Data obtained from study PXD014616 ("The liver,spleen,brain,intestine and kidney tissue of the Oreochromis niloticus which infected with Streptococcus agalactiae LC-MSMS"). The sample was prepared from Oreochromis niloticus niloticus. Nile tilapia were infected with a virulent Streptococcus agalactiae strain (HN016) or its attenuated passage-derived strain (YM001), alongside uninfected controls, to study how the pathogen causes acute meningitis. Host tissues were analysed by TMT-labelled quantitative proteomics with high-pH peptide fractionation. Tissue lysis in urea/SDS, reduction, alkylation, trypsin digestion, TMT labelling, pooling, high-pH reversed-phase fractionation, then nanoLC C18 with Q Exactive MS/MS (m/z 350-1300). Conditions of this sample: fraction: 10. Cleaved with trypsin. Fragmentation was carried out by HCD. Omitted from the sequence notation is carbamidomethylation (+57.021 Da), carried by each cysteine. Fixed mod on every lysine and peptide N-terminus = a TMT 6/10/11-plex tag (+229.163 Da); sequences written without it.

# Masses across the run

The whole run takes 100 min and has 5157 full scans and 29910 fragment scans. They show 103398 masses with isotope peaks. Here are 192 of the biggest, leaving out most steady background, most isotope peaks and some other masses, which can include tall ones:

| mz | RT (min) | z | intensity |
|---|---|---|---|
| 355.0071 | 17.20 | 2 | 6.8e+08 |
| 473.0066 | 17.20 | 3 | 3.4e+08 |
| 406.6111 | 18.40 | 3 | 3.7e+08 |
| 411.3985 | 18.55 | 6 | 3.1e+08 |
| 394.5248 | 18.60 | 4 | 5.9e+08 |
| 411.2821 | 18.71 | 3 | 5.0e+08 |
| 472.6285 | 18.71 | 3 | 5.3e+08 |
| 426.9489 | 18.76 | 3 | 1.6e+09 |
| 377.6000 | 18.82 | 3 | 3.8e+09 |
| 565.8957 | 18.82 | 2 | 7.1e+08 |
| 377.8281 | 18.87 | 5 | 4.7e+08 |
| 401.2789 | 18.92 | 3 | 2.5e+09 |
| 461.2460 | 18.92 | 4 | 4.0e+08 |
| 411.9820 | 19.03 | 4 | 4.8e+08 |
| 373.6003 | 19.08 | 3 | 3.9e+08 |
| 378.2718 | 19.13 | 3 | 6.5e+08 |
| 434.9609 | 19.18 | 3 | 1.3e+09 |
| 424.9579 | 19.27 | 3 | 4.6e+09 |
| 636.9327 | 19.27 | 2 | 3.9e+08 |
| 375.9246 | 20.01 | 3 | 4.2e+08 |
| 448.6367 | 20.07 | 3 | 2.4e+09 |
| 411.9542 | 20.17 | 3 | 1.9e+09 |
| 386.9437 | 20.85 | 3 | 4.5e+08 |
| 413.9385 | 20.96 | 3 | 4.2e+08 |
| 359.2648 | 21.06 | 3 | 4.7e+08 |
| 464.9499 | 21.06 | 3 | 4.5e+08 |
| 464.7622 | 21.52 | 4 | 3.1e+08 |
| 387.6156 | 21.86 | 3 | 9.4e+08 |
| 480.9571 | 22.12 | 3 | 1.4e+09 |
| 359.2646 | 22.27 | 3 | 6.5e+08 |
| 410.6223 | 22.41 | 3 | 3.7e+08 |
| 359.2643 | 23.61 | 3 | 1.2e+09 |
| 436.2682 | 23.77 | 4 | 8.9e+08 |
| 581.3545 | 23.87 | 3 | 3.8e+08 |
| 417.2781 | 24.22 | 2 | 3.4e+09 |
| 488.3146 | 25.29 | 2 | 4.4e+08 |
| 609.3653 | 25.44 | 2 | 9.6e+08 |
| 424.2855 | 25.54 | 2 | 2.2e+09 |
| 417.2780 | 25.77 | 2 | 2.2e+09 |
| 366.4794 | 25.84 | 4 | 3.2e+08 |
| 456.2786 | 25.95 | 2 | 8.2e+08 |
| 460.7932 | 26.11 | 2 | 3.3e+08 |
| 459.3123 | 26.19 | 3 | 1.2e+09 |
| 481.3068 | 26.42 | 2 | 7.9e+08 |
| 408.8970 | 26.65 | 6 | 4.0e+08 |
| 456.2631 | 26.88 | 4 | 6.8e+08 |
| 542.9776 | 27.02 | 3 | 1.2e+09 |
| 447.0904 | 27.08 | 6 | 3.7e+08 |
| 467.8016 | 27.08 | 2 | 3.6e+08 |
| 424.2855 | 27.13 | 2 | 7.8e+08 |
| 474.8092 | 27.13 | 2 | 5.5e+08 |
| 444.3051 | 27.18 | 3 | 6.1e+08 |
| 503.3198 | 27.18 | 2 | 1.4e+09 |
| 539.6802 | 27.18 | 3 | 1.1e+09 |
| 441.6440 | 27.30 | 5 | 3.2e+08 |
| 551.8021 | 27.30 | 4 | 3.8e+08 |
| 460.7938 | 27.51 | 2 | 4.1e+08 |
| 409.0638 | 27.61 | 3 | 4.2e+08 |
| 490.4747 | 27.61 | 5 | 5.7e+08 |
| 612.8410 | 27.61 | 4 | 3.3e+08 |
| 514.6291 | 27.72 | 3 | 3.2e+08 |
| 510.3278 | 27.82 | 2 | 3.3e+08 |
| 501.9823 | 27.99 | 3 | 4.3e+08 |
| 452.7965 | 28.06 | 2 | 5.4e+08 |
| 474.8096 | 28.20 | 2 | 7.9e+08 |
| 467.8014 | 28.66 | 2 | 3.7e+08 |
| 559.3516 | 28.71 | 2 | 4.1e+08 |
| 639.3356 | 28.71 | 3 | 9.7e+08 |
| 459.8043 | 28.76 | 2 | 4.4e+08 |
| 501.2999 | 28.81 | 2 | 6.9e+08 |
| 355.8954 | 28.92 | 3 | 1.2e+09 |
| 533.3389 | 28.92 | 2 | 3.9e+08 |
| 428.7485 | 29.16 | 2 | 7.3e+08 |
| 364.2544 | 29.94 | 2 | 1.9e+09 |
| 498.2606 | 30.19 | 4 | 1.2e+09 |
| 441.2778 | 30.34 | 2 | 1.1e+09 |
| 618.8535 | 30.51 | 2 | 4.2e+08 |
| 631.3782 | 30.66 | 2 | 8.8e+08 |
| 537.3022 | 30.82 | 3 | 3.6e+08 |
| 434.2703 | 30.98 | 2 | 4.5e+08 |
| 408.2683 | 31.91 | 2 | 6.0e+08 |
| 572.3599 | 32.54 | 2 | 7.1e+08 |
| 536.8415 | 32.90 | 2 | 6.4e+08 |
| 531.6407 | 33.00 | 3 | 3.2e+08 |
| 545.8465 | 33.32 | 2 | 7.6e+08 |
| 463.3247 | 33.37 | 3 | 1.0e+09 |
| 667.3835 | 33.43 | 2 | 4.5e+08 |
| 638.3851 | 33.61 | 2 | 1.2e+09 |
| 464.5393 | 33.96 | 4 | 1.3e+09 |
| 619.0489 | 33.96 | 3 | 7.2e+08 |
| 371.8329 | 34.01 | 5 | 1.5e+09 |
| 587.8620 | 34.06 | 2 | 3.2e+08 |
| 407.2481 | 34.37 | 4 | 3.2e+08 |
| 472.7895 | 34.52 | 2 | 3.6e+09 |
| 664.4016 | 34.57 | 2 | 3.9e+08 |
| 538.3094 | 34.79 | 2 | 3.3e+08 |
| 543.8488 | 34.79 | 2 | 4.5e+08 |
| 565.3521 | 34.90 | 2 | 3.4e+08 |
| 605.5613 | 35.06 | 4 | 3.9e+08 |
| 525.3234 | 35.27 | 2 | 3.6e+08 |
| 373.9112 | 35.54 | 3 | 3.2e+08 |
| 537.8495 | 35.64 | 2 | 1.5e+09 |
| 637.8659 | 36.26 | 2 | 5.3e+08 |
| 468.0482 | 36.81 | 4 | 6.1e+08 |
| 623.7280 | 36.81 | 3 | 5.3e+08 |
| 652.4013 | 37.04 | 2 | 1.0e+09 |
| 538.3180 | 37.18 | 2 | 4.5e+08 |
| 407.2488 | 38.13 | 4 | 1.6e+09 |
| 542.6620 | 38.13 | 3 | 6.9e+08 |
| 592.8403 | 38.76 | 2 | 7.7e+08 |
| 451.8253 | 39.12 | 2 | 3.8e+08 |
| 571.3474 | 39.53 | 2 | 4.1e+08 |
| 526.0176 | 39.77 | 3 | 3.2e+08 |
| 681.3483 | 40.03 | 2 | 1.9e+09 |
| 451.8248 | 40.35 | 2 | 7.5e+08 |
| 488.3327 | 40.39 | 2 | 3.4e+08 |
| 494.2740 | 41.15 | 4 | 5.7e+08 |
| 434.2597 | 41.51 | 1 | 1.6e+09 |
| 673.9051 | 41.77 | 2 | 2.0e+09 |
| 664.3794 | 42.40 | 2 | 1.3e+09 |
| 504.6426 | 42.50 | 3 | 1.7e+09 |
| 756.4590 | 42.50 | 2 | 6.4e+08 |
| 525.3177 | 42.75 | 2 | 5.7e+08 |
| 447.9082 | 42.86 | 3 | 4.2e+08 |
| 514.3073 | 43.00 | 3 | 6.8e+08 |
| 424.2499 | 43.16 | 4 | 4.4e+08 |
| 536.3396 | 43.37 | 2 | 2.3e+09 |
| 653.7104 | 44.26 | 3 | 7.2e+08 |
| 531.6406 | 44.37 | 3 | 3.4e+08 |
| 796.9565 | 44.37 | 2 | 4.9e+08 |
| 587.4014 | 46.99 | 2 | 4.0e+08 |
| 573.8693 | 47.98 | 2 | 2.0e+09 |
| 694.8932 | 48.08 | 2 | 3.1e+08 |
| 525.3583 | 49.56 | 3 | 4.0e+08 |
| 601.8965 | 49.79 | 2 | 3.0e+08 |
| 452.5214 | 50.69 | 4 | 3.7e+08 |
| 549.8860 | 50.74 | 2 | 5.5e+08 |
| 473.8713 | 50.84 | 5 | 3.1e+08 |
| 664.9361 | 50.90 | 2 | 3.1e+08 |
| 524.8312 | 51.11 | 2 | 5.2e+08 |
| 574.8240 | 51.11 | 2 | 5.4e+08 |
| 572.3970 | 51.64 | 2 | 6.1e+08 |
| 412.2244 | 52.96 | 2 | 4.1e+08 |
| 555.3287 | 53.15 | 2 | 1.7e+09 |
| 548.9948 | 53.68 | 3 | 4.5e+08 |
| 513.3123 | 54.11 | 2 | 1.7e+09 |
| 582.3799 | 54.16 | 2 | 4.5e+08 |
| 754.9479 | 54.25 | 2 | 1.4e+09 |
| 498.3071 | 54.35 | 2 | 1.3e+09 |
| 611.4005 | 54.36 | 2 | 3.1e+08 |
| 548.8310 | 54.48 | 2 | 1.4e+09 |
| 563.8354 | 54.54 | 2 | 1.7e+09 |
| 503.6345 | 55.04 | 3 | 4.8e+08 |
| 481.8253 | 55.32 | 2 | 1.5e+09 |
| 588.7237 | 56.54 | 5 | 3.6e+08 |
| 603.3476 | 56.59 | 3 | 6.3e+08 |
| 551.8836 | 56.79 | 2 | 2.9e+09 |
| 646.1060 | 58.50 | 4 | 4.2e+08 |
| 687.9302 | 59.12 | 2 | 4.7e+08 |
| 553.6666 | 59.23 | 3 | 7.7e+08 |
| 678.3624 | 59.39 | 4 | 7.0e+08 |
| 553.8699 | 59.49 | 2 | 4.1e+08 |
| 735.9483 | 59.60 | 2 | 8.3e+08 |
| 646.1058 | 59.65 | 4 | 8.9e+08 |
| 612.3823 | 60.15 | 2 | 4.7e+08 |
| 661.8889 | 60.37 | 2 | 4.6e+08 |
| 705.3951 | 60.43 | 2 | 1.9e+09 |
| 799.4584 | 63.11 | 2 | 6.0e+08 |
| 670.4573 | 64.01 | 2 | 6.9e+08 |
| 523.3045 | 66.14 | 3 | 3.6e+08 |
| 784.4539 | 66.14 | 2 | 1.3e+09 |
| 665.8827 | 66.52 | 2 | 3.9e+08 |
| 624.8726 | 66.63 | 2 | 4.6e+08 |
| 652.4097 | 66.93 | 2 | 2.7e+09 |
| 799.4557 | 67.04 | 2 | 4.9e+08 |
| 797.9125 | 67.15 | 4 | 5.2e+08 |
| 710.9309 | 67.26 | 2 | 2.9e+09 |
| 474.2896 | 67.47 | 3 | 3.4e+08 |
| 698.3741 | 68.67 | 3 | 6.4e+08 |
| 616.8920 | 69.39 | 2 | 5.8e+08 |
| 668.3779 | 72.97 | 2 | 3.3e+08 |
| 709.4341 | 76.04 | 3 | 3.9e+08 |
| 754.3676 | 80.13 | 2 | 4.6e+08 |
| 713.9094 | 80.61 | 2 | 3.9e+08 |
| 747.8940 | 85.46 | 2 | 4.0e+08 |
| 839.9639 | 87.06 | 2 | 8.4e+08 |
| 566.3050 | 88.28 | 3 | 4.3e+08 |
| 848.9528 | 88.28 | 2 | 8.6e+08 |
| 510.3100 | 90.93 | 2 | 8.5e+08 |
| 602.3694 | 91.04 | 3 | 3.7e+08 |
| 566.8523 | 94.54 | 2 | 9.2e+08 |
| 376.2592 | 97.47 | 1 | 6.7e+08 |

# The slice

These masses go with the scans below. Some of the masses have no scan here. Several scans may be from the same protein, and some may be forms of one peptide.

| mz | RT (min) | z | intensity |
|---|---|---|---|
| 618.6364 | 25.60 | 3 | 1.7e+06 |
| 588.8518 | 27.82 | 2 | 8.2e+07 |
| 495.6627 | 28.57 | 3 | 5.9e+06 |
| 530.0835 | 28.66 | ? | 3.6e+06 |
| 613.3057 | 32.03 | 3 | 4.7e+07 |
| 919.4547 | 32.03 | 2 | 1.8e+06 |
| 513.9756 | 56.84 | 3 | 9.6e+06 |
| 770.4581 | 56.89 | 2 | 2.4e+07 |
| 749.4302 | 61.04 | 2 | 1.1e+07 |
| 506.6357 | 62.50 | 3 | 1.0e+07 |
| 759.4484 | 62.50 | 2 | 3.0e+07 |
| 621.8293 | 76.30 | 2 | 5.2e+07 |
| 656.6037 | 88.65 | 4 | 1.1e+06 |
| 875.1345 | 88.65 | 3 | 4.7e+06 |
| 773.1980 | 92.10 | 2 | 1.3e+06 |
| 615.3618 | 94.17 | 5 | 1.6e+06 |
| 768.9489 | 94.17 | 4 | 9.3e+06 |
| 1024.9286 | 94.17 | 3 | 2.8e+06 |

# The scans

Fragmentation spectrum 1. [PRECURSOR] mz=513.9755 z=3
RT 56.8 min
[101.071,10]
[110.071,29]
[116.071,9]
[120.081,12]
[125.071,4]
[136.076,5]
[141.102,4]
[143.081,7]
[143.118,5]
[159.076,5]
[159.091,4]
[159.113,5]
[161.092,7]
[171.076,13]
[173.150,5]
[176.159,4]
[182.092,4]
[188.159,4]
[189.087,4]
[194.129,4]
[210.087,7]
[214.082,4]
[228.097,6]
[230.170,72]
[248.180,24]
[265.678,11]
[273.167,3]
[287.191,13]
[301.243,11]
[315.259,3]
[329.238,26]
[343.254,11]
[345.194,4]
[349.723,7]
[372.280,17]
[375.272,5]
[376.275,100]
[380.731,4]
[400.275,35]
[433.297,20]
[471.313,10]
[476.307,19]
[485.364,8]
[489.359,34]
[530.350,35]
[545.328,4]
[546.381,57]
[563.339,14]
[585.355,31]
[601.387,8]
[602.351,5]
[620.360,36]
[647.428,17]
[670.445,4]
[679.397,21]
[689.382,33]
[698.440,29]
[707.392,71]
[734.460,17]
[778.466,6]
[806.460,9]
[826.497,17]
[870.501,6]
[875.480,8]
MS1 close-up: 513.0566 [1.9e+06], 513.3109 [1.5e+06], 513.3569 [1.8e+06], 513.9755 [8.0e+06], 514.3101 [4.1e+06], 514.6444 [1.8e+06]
Assignments: 120.08 immonium F, 159.08 int. TG, 161.09 int. ST-CO, 171.08 int. ST-H2O, 189.09 int. ST, 230.17 whole tag, 301.24 a1, 329.24 b1, 376.28 y1, 476.31 b2, 489.36 y2, 545.33 b3-H2O, 546.38 y3, 563.34 b3, 602.35 b4-H2O, 620.36 b4, 647.43 y4, 679.40 a5, 689.38 b5-H2O, 707.39 b5, 734.46 y5, 778.47 a6, 806.46 b6, 875.48 b7-H2O
Top candidate: VFSGSVSTGLK (confidence 0.99)
From: Eukaryotic translation elongation factor 2 (EEF2, A0A669D405)

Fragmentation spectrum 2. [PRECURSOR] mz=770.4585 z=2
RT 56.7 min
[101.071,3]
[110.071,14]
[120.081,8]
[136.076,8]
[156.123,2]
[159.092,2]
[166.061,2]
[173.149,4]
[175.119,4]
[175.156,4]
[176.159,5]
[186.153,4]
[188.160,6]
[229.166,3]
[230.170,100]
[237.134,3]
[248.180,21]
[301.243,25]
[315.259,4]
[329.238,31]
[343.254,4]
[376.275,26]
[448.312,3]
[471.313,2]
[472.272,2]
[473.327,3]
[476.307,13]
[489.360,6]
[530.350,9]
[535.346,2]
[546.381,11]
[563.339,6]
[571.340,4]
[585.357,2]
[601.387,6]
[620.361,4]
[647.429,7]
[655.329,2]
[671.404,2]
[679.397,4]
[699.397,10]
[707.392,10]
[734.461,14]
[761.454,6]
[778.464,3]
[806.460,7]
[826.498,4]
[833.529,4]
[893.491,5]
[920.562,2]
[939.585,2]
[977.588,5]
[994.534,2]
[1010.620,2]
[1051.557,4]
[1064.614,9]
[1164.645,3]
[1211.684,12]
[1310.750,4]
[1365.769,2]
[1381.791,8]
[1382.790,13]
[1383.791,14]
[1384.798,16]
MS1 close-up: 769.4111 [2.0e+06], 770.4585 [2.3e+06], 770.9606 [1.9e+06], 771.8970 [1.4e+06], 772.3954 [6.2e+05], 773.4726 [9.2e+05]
Same neutral mass as scan 1, in a different charge state and at about the same time. The peaks in common include that scan's b4, b5, b6, y1, y2, y3, y4 and y5.
Assignments: 120.08 immonium F, 230.17 whole tag, 301.24 a1, 329.24 b1, 376.28 y1, 448.31 a2, 476.31 b2, 489.36 y2, 535.35 a3, 546.38 y3, 563.34 b3, 620.36 b4, 647.43 y4, 679.40 a5, 707.39 b5, 734.46 y5, 761.45 prec-H2O^2, 778.46 a6, 806.46 b6, 833.53 y6, 893.49 b7, 920.56 y7, 977.59 y8, 994.53 b8, 1051.56 b9, 1064.61 y9, 1164.65 b10, 1211.68 y10
Top candidate: VFSGSVSTGLK (confidence 0.99)
From: Eukaryotic translation elongation factor 2 (EEF2, A0A669D405)

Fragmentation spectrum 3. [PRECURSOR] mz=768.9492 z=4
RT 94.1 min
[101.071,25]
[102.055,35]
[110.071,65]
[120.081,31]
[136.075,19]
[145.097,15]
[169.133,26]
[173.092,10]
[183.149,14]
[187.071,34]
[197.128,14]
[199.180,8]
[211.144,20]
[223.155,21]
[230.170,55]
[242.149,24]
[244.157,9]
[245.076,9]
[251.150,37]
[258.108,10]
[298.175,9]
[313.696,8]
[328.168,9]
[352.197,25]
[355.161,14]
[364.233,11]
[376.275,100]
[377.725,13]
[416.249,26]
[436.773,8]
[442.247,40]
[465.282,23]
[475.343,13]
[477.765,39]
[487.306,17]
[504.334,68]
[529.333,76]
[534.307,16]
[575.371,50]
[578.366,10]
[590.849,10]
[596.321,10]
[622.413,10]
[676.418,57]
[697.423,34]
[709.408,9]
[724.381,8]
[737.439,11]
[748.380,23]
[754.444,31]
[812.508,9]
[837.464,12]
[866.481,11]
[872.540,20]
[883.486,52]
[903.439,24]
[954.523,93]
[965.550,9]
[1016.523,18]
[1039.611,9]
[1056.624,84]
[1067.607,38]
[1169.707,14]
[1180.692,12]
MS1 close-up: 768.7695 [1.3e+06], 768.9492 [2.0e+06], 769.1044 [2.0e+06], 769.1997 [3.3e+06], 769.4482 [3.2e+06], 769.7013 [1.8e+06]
Assignments: 101.07 immonium Q, 102.06 immonium E, 110.07 immonium H, 145.10 int. TA-CO, 169.13 int. PV-CO, 173.09 int. TA, 183.15 int. LP-CO, 187.07 int. GE, 197.13 int. PV, 211.14 int. LP, 223.16 int. IH-CO, 230.17 whole tag, 242.15 int. LQ, 244.16 y2-NH3^2, 251.15 int. IH, 258.11 int. AGE, 298.18 int. LPS, 352.20 int. TIH, 355.16 int. PAGE, 364.23 int. IHL, 376.28 y1, 416.25 b1, 436.77 y6^2, 465.28 int. ITIH, 487.31 y2-NH3, 504.33 y2, 529.33 b2, 575.37 y3, 676.42 y4, 697.42 b4, 754.44 b5, 872.54 y6, 883.49 b6, 954.52 b7, 1039.61 a8, 1056.62 y8, 1067.61 b8, 1169.71 y9, 1180.69 b9
Top candidate: WLPAGEALLQMITIHLPSPVTAQK (confidence 0.99)
From: Eukaryotic translation elongation factor 2 (EEF2, A0A669D405)
Apparently also in the isolation window: EPDFANLPLIVEDFVK (3+, m/z 768.77): 475.34 y2, 622.41 y3, 737.44 y4, 866.48 y5, 903.44 b6, 965.55 y6, 1016.52 b7

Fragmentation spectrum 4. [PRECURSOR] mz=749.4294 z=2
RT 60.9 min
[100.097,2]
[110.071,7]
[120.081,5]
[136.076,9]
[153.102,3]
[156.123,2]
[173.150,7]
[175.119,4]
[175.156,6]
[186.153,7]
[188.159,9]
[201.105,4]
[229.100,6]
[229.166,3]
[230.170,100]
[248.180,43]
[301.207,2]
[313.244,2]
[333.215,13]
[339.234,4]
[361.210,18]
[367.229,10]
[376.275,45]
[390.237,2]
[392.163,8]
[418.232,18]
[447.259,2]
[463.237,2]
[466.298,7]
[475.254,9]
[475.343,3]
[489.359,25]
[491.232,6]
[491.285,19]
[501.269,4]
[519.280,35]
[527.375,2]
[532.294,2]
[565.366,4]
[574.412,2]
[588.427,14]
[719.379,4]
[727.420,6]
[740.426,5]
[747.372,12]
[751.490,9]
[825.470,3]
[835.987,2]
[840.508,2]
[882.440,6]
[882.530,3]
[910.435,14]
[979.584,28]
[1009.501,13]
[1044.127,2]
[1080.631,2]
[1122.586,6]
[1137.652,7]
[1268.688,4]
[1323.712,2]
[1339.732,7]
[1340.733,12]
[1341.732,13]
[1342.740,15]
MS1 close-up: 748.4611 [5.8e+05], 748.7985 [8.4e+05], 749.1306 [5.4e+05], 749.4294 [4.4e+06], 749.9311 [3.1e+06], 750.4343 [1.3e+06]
Assignments: 136.08 immonium Y, 201.11 int. PM-CO, 229.10 int. PM, 230.17 whole tag, 333.22 a1, 361.21 b1, 376.28 y1, 390.24 a2, 392.16 int. PMY, 418.23 b2, 489.36 y2, 491.23 int. PMYV, 491.29 a3, 501.27 b3-H2O, 519.28 b3, 588.43 y3, 719.38 a5, 740.43 prec-H2O^2, 747.37 b5, 751.49 y4, 882.44 a6, 882.53 y5, 910.44 b6, 979.58 y6, 1009.50 b7, 1080.63 y7, 1122.59 b8, 1137.65 y8
Top candidate: MGTPMYVIK (confidence 0.99)
From: Eukaryotic translation elongation factor 2 (EEF2, A0A669D405)

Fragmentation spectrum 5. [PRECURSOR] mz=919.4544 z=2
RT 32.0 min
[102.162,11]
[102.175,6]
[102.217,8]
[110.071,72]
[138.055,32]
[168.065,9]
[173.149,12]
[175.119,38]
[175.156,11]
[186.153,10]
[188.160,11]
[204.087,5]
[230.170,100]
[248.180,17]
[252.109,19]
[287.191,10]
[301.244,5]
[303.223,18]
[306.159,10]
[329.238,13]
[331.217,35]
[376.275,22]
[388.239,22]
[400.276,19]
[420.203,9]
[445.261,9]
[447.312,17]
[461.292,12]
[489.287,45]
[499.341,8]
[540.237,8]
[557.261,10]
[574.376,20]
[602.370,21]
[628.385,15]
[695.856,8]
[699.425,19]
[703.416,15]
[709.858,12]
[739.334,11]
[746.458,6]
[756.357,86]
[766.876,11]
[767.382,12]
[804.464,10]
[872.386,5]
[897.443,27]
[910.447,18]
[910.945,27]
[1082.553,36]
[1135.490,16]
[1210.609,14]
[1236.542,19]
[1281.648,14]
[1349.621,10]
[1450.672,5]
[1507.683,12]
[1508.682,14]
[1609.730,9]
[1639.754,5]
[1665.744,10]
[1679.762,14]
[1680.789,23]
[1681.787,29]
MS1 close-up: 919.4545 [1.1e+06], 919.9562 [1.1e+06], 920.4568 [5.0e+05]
Assignments: 110.07 immonium H, 175.12 y1, 230.17 whole tag, 252.11 int. HN, 303.22 a1, 306.16 y2, 331.22 b1, 388.24 b2, 420.20 y3, 461.29 a3, 489.29 b3, 540.24 y4-NH3, 557.26 y4, 574.38 a4, 602.37 b4, 703.42 b5, 709.86 b11^2, 739.33 y6-NH3, 756.36 y6, 766.88 b12^2, 767.38 b12^2+i, 804.46 b6, 910.45 prec-H2O^2, 910.95 prec-NH3^2, 1082.55 b8, 1135.49 y9, 1210.61 b9, 1236.54 y10, 1281.65 b10, 1349.62 y11, 1450.67 y12, 1507.68 y13, 1508.68 y13+i
Top candidate: TGTITTYDQAHNMR (confidence 0.99)
From: Eukaryotic translation elongation factor 2 (EEF2, A0A669D405)

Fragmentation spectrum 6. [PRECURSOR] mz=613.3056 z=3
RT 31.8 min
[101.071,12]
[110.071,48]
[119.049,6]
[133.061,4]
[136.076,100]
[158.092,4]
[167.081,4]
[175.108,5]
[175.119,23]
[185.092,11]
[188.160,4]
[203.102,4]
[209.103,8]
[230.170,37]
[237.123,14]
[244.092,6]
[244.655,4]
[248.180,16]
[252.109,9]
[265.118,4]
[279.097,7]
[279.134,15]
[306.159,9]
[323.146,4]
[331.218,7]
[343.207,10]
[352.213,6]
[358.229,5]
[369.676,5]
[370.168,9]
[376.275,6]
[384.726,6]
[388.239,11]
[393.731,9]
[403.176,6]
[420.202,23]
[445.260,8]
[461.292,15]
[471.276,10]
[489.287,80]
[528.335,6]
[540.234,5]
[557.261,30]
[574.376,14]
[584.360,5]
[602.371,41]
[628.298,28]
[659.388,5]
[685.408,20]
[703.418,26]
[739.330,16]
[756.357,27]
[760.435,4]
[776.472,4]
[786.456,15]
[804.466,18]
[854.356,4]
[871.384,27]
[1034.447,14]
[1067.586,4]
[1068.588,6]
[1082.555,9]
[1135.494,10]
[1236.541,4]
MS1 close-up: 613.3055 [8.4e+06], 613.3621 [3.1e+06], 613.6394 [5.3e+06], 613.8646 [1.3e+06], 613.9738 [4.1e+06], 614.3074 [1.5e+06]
Same neutral mass as scan 5, in a different charge state and at about the same time. The peaks in common include scan 5's b8, y1, y2, y3, y4, y6, y9 and y10.
Assignments: 101.07 immonium Q, 110.07 immonium H, 136.08 immonium Y, 158.09 y1-NH3, 175.11 int. TT-CO, 175.12 y1, 185.09 int. TT-H2O, 203.10 int. TT, 209.10 int. AH, 230.17 whole tag, 237.12 int. TY-CO, 244.09 int. DQ, 252.11 int. HN, 265.12 int. TY, 279.10 int. YD, 279.13 y4^2, 306.16 y2, 323.15 int. AHN, 331.22 b1, 370.17 y6-NH3^2, 388.24 b2, 403.18 y3-NH3, 420.20 y3, 461.29 a3, 471.28 b3-H2O, 489.29 b3, 540.23 y4-NH3, 557.26 y4, 574.38 a4, 584.36 b4-H2O, 602.37 b4, 628.30 y5, 685.41 b5-H2O, 703.42 b5, 739.33 y6-NH3, 756.36 y6, 776.47 a6, 786.46 b6-H2O, 804.47 b6, 854.36 y7-NH3, 871.38 y7, 1034.45 y8, 1082.56 b8, 1135.49 y9, 1236.54 y10
Top candidate: TGTITTYDQAHNMR (confidence 0.99)
From: Eukaryotic translation elongation factor 2 (EEF2, A0A669D405)

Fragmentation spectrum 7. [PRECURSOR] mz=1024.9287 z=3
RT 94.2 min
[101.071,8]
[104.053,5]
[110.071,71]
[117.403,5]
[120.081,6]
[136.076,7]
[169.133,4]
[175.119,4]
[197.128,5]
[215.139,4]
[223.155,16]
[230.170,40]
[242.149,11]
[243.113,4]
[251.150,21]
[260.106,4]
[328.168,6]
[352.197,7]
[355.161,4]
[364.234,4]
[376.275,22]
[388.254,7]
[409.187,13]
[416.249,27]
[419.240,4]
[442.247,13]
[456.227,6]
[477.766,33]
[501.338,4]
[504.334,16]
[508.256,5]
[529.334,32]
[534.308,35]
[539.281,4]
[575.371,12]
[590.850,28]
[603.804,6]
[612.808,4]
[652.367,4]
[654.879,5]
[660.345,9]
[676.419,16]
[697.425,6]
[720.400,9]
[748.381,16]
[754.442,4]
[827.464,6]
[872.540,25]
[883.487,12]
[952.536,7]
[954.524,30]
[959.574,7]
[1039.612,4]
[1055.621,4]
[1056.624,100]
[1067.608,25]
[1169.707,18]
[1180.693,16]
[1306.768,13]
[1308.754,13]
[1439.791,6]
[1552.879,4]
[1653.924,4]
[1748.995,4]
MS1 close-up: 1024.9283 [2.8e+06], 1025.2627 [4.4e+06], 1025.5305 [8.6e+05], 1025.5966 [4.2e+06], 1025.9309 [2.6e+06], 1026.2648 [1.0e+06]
Same neutral mass as scan 3, at another charge and at about the same time. Shared peaks include that scan's b9, y1, y2, y3, y4, y6, y8 and y9.
Assignments: 101.07 immonium Q, 104.05 immonium M, 110.07 immonium H, 169.13 int. PV-CO, 197.13 int. PV, 215.14 int. IT, 223.16 int. IH-CO, 230.17 whole tag, 242.15 int. LQ, 251.15 int. IH, 260.11 int. QM, 352.20 int. TIH, 355.16 int. PAGE, 364.23 int. IHL, 376.28 y1, 416.25 b1, 501.34 a2, 504.33 y2, 529.33 b2, 539.28 int. PAGEAL, 575.37 y3, 676.42 y4, 697.43 b4, 754.44 b5, 872.54 y6, 883.49 b6, 952.54 b15^2, 954.52 b7, 959.57 y7, 1039.61 a8, 1056.62 y8, 1067.61 b8, 1169.71 y9, 1180.69 b9, 1306.77 y10, 1308.75 b10, 1439.79 b11, 1552.88 b12, 1653.92 b13, 1749.00 b14-H2O
Top candidate: WLPAGEALLQMITIHLPSPVTAQK (confidence 0.99)
From: Eukaryotic translation elongation factor 2 (EEF2, A0A669D405)

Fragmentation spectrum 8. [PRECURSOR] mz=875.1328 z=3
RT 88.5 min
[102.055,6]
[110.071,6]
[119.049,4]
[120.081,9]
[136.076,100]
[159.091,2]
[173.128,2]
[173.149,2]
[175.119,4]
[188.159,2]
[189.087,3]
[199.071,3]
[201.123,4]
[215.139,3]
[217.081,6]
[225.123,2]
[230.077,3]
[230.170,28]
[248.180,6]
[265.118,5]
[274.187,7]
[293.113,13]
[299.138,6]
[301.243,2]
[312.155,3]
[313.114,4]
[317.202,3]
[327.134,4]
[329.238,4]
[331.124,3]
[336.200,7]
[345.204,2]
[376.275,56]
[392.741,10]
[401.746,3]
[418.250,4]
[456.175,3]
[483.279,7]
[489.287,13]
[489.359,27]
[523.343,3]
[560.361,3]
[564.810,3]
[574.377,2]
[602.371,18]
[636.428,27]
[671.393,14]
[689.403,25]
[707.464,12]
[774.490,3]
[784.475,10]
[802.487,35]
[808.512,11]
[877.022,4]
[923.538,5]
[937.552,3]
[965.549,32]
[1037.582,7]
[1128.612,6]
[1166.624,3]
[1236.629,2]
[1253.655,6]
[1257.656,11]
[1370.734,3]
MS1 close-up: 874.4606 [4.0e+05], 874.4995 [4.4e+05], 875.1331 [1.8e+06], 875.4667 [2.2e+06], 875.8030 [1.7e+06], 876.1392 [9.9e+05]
Assignments: 102.06 immonium E, 120.08 immonium F, 136.08 immonium Y, 173.13 int. IS-CO, 189.09 int. SE-CO, 199.07 int. SE-H2O, 201.12 int. IS, 217.08 int. SE, 230.08 int. ND, 230.17 whole tag, 265.12 int. YE-CO, 293.11 int. YE, 299.14 int. YY-CO, 313.11 int. SEN-H2O, 317.20 b1, 327.13 int. YY, 331.12 int. SEN, 376.28 y1, 418.25 b2, 456.18 int. YYE, 489.29 b3, 489.36 y2, 574.38 a4, 602.37 b4, 636.43 y3, 671.39 b5-H2O, 689.40 b5, 707.46 y4, 774.49 a6, 784.48 b6-H2O, 802.49 b6, 808.51 y5, 923.54 y6, 937.55 a7, 965.55 b7, 1037.58 y7, 1128.61 b8, 1166.62 y8, 1236.63 y9-NH3, 1253.66 y9, 1257.66 b9, 1370.73 b10
Top candidate: STAISLYYELSENDTAFIK (confidence 0.99)
From: Eukaryotic translation elongation factor 2 (EEF2, A0A669D405)

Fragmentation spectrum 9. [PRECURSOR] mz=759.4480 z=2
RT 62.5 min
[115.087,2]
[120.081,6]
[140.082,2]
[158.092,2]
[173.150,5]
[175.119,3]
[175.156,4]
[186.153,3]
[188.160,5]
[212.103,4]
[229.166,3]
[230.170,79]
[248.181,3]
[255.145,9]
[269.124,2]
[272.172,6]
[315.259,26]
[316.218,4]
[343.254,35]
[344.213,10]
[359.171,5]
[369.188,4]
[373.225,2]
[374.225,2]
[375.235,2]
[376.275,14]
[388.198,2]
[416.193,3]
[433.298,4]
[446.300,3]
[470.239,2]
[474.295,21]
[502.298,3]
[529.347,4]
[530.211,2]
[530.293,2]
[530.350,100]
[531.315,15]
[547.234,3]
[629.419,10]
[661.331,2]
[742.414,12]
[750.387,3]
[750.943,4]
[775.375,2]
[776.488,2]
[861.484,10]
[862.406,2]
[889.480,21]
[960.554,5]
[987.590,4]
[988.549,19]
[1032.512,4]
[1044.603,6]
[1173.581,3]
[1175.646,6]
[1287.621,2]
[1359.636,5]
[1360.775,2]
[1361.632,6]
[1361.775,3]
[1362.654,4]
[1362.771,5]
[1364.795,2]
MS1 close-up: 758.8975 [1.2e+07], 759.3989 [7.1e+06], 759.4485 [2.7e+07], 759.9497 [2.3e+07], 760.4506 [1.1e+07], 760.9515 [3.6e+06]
Assignments: 120.08 immonium F, 212.10 int. PN, 230.17 whole tag, 269.12 int. GPN, 315.26 a1, 343.25 b1, 359.17 int. PNF, 376.28 y1, 416.19 int. GPNF, 433.30 y2, 446.30 a2, 474.30 b2, 530.35 y3, 531.32 b3, 629.42 y4, 742.41 b5, 750.94 prec-NH3^2, 776.49 y5, 861.48 a6, 889.48 b6, 960.55 a7, 987.59 y7, 988.55 b7, 1044.60 y8, 1175.65 y9
Top candidate: IMGPNFVPGK (confidence 0.99)
From: Eukaryotic translation elongation factor 2 (EEF2, A0A669D405)

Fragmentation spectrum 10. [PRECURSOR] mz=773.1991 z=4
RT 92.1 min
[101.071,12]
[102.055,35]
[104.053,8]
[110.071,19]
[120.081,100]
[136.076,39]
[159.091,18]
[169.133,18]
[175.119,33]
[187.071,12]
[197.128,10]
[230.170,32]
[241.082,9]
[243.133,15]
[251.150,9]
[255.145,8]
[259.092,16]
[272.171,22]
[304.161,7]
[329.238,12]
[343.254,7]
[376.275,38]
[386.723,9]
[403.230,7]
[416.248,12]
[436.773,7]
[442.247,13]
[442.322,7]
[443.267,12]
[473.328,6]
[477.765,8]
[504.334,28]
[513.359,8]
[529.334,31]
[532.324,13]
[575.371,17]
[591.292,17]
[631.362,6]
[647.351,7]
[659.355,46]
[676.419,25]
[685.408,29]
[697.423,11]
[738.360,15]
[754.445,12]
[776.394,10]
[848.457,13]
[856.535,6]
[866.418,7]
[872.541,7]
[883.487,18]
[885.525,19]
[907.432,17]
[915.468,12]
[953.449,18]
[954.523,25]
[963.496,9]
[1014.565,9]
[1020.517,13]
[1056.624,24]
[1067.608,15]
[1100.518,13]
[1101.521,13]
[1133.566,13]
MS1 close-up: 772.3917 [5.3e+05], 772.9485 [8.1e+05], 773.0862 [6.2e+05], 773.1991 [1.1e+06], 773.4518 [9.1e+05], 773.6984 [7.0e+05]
Assignments: 101.07 immonium Q, 102.06 immonium E, 104.05 immonium M, 110.07 immonium H, 159.09 immonium W, 230.17 whole tag, 376.28 y1, 416.25 b1, 436.77 y6^2, 504.33 y2, 529.33 b2, 575.37 y3, 676.42 y4, 697.42 b4, 754.45 b5, 872.54 y6, 883.49 b6, 954.52 b7, 1056.62 y8, 1067.61 b8
Top candidate: WLPAGEALLQM[+15.9949]ITIHLPSPVTAQK selected as M+1 (confidence 0.95)
From: Eukaryotic translation elongation factor 2 (EEF2, A0A669D405)

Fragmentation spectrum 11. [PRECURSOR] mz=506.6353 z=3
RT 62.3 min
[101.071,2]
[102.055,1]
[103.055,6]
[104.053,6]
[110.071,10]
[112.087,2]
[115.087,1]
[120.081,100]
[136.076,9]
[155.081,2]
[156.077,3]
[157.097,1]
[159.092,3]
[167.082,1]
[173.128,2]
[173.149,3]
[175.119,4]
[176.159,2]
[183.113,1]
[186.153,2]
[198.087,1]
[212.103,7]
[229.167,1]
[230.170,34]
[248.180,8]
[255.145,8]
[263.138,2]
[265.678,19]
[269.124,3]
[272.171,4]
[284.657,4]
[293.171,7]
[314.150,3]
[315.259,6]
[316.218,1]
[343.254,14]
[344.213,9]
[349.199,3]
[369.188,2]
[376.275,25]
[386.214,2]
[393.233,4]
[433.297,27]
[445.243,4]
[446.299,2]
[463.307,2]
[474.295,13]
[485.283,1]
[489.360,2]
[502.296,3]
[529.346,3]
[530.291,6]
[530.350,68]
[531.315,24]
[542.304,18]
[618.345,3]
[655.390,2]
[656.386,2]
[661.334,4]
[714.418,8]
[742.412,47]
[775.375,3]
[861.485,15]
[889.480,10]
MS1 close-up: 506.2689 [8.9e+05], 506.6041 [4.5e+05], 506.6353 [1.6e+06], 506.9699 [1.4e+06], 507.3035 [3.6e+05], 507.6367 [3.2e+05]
The same neutral mass as scan 9, in a different charge state and at about the same time. The peaks in common include scan 9's b1, b2, b3, b5, b6, y1, y2 and y3.
Assignments: 104.05 immonium M, 120.08 immonium F, 155.08 int. GP, 212.10 int. PN, 230.17 whole tag, 265.68 y3^2, 269.12 int. GPN, 315.26 a1, 343.25 b1, 376.28 y1, 433.30 y2, 446.30 a2, 474.30 b2, 530.35 y3, 531.32 b3, 714.42 a5, 742.41 b5, 861.49 a6, 889.48 b6
Top candidate: IMGPNFVPGK (confidence 0.99)
From: Eukaryotic translation elongation factor 2 (EEF2, A0A669D405)

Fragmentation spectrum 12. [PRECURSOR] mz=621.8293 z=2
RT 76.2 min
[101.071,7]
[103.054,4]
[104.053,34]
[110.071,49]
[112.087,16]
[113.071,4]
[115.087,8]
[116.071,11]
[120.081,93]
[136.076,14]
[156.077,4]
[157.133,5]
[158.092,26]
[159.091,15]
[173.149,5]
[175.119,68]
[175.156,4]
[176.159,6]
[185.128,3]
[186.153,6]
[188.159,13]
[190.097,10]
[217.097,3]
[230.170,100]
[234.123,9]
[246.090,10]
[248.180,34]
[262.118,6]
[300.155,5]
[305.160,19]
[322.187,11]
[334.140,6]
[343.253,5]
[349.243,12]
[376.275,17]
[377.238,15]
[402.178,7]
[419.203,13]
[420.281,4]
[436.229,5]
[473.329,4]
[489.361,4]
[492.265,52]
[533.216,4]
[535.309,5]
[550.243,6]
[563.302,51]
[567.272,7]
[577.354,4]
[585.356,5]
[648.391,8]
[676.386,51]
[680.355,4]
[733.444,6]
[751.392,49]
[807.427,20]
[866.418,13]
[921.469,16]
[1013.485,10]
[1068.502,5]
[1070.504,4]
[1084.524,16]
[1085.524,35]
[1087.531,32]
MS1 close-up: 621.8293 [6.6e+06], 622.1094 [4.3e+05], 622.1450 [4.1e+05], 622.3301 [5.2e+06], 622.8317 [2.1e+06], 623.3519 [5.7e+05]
Assignments: 104.05 immonium M, 112.09 immonium R-NH3, 120.08 immonium F, 157.13 int. AI-CO, 158.09 y1-NH3, 175.12 y1, 185.13 int. AI, 230.17 whole tag, 234.12 int. NF-CO, 246.09 int. MN, 262.12 int. NF, 300.16 int. DAI, 305.16 y2-NH3, 322.19 y2, 349.24 a1, 377.24 b1, 419.20 y3-NH3, 436.23 y3, 492.27 b2, 535.31 a3, 550.24 y4-NH3, 563.30 b3, 567.27 y4, 648.39 a4, 676.39 b4, 680.36 y5, 751.39 y6, 807.43 b5, 866.42 y7, 921.47 b6
Top candidate: FDAIMNFR (confidence 0.99)
From: Eukaryotic translation elongation factor 2 (EEF2, A0A669D405)

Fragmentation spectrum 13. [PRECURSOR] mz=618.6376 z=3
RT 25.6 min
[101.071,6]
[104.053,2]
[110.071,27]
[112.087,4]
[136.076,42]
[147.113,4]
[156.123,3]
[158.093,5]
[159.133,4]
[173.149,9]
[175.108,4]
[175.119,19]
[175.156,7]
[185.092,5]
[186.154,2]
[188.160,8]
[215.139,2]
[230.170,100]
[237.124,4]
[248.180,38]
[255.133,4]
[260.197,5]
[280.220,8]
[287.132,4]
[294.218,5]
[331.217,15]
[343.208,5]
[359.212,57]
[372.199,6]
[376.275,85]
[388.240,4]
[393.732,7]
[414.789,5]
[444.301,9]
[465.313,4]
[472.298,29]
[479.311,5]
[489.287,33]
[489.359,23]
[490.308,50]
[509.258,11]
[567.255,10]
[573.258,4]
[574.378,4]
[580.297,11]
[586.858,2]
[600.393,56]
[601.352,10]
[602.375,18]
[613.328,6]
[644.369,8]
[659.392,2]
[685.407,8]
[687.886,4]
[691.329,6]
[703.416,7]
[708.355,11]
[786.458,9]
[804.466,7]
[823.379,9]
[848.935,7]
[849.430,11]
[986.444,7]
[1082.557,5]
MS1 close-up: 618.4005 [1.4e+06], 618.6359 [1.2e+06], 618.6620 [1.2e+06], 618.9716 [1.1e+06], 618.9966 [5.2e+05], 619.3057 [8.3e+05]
Compared with scan 6, this peptide measures about 16.00 Da heavier. Recurring here: that scan's b1, b2, b3, b4, b5, b6, b8 and y1. Moved by the same mass, divided by the ion's charge: that scan's y4 to 573.26, y4^2 to 287.13.
Assignments: 101.07 immonium Q, 104.05 immonium M, 110.07 immonium H, 112.09 immonium R-NH3, 136.08 immonium Y, 158.09 y1-NH3, 175.12 y1, 230.17 whole tag, 255.13 y4-CH4SO^2, 287.13 y4^2, 331.22 b1, 372.20 y3-CH4SO, 388.24 b2, 489.29 b3, 509.26 y4-CH4SO, 573.26 y4, 574.38 a4, 580.30 y5-CH4SO, 602.38 b4, 685.41 b5-H2O, 703.42 b5, 708.36 y6-CH4SO, 786.46 b6-H2O, 804.47 b6, 823.38 y7-CH4SO, 986.44 y8-CH4SO, 1082.56 b8
Top candidate: TGTITTYDQAHNM[+15.9949]R (confidence 0.99)
From: Eukaryotic translation elongation factor 2 (EEF2, A0A669D405)

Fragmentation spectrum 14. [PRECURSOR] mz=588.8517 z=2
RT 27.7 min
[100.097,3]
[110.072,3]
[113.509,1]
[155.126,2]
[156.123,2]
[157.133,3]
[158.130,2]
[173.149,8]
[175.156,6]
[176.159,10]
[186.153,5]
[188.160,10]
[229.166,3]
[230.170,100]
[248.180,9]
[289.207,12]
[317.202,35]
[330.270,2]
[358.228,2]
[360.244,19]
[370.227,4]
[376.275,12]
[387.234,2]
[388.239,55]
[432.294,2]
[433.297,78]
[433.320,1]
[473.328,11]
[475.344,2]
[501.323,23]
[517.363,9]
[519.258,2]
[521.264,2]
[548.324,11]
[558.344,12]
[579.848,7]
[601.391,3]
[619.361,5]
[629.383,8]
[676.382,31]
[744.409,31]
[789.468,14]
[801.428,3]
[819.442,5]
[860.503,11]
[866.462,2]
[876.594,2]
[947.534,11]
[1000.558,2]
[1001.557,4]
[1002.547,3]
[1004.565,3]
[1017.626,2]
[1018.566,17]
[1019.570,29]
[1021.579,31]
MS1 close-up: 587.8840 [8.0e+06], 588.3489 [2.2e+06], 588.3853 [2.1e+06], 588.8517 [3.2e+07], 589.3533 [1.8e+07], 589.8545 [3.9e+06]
Assignments: 230.17 whole tag, 289.21 a1, 317.20 b1, 360.24 a2, 370.23 b2-H2O, 376.28 y1, 388.24 b2, 433.30 y2, 473.33 a3, 501.32 b3, 548.32 y3, 558.34 b4, 579.85 prec-H2O^2, 601.39 a5, 619.36 y4, 629.38 b5, 676.38 y5, 744.41 b6, 789.47 y6, 801.43 b7, 860.50 y7
Top candidate: SAIGADGK (confidence 0.99)
From: Eukaryotic translation elongation factor 2 (EEF2, A0A669D405)

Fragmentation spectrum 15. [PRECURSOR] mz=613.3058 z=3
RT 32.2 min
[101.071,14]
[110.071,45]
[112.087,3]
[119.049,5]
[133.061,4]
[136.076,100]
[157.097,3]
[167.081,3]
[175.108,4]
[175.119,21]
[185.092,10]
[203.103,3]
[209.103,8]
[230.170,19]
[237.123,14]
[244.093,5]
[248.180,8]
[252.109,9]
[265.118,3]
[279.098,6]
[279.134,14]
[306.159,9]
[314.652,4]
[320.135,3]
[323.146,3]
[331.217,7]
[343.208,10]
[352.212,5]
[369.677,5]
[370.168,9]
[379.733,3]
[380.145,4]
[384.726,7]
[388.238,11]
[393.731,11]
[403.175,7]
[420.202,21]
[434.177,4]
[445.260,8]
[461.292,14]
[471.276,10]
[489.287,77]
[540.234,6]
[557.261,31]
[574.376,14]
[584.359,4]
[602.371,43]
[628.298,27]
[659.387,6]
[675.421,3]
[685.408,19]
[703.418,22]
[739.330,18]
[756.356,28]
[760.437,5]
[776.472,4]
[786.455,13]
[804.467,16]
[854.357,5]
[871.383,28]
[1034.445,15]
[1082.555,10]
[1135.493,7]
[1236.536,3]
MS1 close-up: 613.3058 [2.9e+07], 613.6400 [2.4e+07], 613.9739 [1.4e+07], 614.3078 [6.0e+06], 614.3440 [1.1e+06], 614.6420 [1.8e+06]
Same precursor as scan 6 and at about the same time. The peaks in common include that scan's y4, y4^2, y5, y6, y7, y8, y9 and y10.
Assignments: 101.07 immonium Q, 110.07 immonium H, 112.09 immonium R-NH3, 136.08 immonium Y, 175.11 int. TT-CO, 175.12 y1, 185.09 int. TT-H2O, 203.10 int. TT, 209.10 int. AH, 230.17 whole tag, 237.12 int. TY-CO, 244.09 int. DQ, 252.11 int. HN, 265.12 int. TY, 279.10 int. YD, 279.13 y4^2, 306.16 y2, 314.65 y5^2, 323.15 int. AHN, 331.22 b1, 370.17 y6-NH3^2, 380.15 int. TYD, 388.24 b2, 403.18 y3-NH3, 420.20 y3, 461.29 a3, 471.28 b3-H2O, 489.29 b3, 540.23 y4-NH3, 557.26 y4, 574.38 a4, 584.36 b4-H2O, 602.37 b4, 628.30 y5, 675.42 a5, 685.41 b5-H2O, 703.42 b5, 739.33 y6-NH3, 756.36 y6, 776.47 a6, 786.46 b6-H2O, 804.47 b6, 854.36 y7-NH3, 871.38 y7, 1034.45 y8, 1082.56 b8, 1135.49 y9, 1236.54 y10
Top candidate: TGTITTYDQAHNMR (confidence 0.99)
From: Eukaryotic translation elongation factor 2 (EEF2, A0A669D405)

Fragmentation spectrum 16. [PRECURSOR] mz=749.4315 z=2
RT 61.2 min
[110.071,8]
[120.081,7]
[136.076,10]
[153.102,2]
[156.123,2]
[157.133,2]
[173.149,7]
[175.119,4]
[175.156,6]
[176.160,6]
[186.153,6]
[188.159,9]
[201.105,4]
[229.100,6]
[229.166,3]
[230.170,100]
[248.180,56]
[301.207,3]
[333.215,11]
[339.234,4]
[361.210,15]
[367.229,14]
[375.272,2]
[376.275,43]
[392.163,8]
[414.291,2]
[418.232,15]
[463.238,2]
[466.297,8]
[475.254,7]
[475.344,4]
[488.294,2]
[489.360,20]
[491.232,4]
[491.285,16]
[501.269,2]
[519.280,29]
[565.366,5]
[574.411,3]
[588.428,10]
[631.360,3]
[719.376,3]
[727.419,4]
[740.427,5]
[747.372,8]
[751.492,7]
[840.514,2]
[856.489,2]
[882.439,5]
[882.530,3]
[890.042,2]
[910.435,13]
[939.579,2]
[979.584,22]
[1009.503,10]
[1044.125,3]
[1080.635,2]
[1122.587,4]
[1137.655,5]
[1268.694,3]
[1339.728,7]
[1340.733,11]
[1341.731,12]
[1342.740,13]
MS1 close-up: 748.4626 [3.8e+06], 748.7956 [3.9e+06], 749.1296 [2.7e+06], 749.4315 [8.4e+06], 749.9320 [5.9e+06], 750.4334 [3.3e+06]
Same precursor as scan 4 and at about the same time. Shared peaks include scan 4's y1, y2, y3, y4, y5, y6, y7 and y8.
Assignments: 136.08 immonium Y, 201.11 int. PM-CO, 229.10 int. PM, 230.17 whole tag, 333.22 a1, 361.21 b1, 376.28 y1, 392.16 int. PMY, 418.23 b2, 489.36 y2, 491.23 int. PMYV, 491.29 a3, 501.27 b3-H2O, 519.28 b3, 588.43 y3, 719.38 a5, 740.43 prec-H2O^2, 747.37 b5, 751.49 y4, 882.44 a6, 882.53 y5, 910.44 b6, 979.58 y6, 1009.50 b7, 1080.64 y7, 1122.59 b8, 1137.66 y8
Top candidate: MGTPMYVIK (confidence 0.99)
From: Eukaryotic translation elongation factor 2 (EEF2, A0A669D405)

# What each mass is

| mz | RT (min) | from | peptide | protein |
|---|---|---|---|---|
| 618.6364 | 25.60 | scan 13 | TGTITTYDQAHNM[+15.9949]R | EEF2 |
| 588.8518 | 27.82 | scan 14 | SAIGADGK | EEF2 |
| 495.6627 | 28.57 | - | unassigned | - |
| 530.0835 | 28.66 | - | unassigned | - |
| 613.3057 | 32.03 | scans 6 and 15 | TGTITTYDQAHNMR | EEF2 |
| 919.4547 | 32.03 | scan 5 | TGTITTYDQAHNMR | EEF2 |
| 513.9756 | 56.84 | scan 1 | VFSGSVSTGLK | EEF2 |
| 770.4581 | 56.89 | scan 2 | VFSGSVSTGLK | EEF2 |
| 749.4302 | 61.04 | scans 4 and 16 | MGTPMYVIK | EEF2 |
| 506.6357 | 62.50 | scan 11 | IMGPNFVPGK | EEF2 |
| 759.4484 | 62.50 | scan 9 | IMGPNFVPGK | EEF2 |
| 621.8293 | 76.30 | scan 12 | FDAIMNFR | EEF2 |
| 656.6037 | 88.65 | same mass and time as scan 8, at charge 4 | STAISLYYELSENDTAFIK | EEF2 |
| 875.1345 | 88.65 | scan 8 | STAISLYYELSENDTAFIK | EEF2 |
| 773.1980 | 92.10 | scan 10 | WLPAGEALLQM[+15.9949]ITIHLPSPVTAQK selected as M+1 | EEF2 |
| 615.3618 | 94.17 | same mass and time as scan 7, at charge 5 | WLPAGEALLQMITIHLPSPVTAQK | EEF2 |
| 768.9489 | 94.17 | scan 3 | WLPAGEALLQMITIHLPSPVTAQK | EEF2 |
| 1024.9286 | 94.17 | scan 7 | WLPAGEALLQMITIHLPSPVTAQK | EEF2 |

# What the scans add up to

- Scans 1, 2, 3, 4, 5, 6, 7, 8, 9, 10, 11, 12, 13, 14, 15 and 16: 8 peptides of Eukaryotic translation elongation factor 2 (EEF2, A0A669D405). These scans cover residues 72-90, 276-283, 301-308, 343-366, 416-426, 429-438, 482-495 and 777-785 of its 858 residues.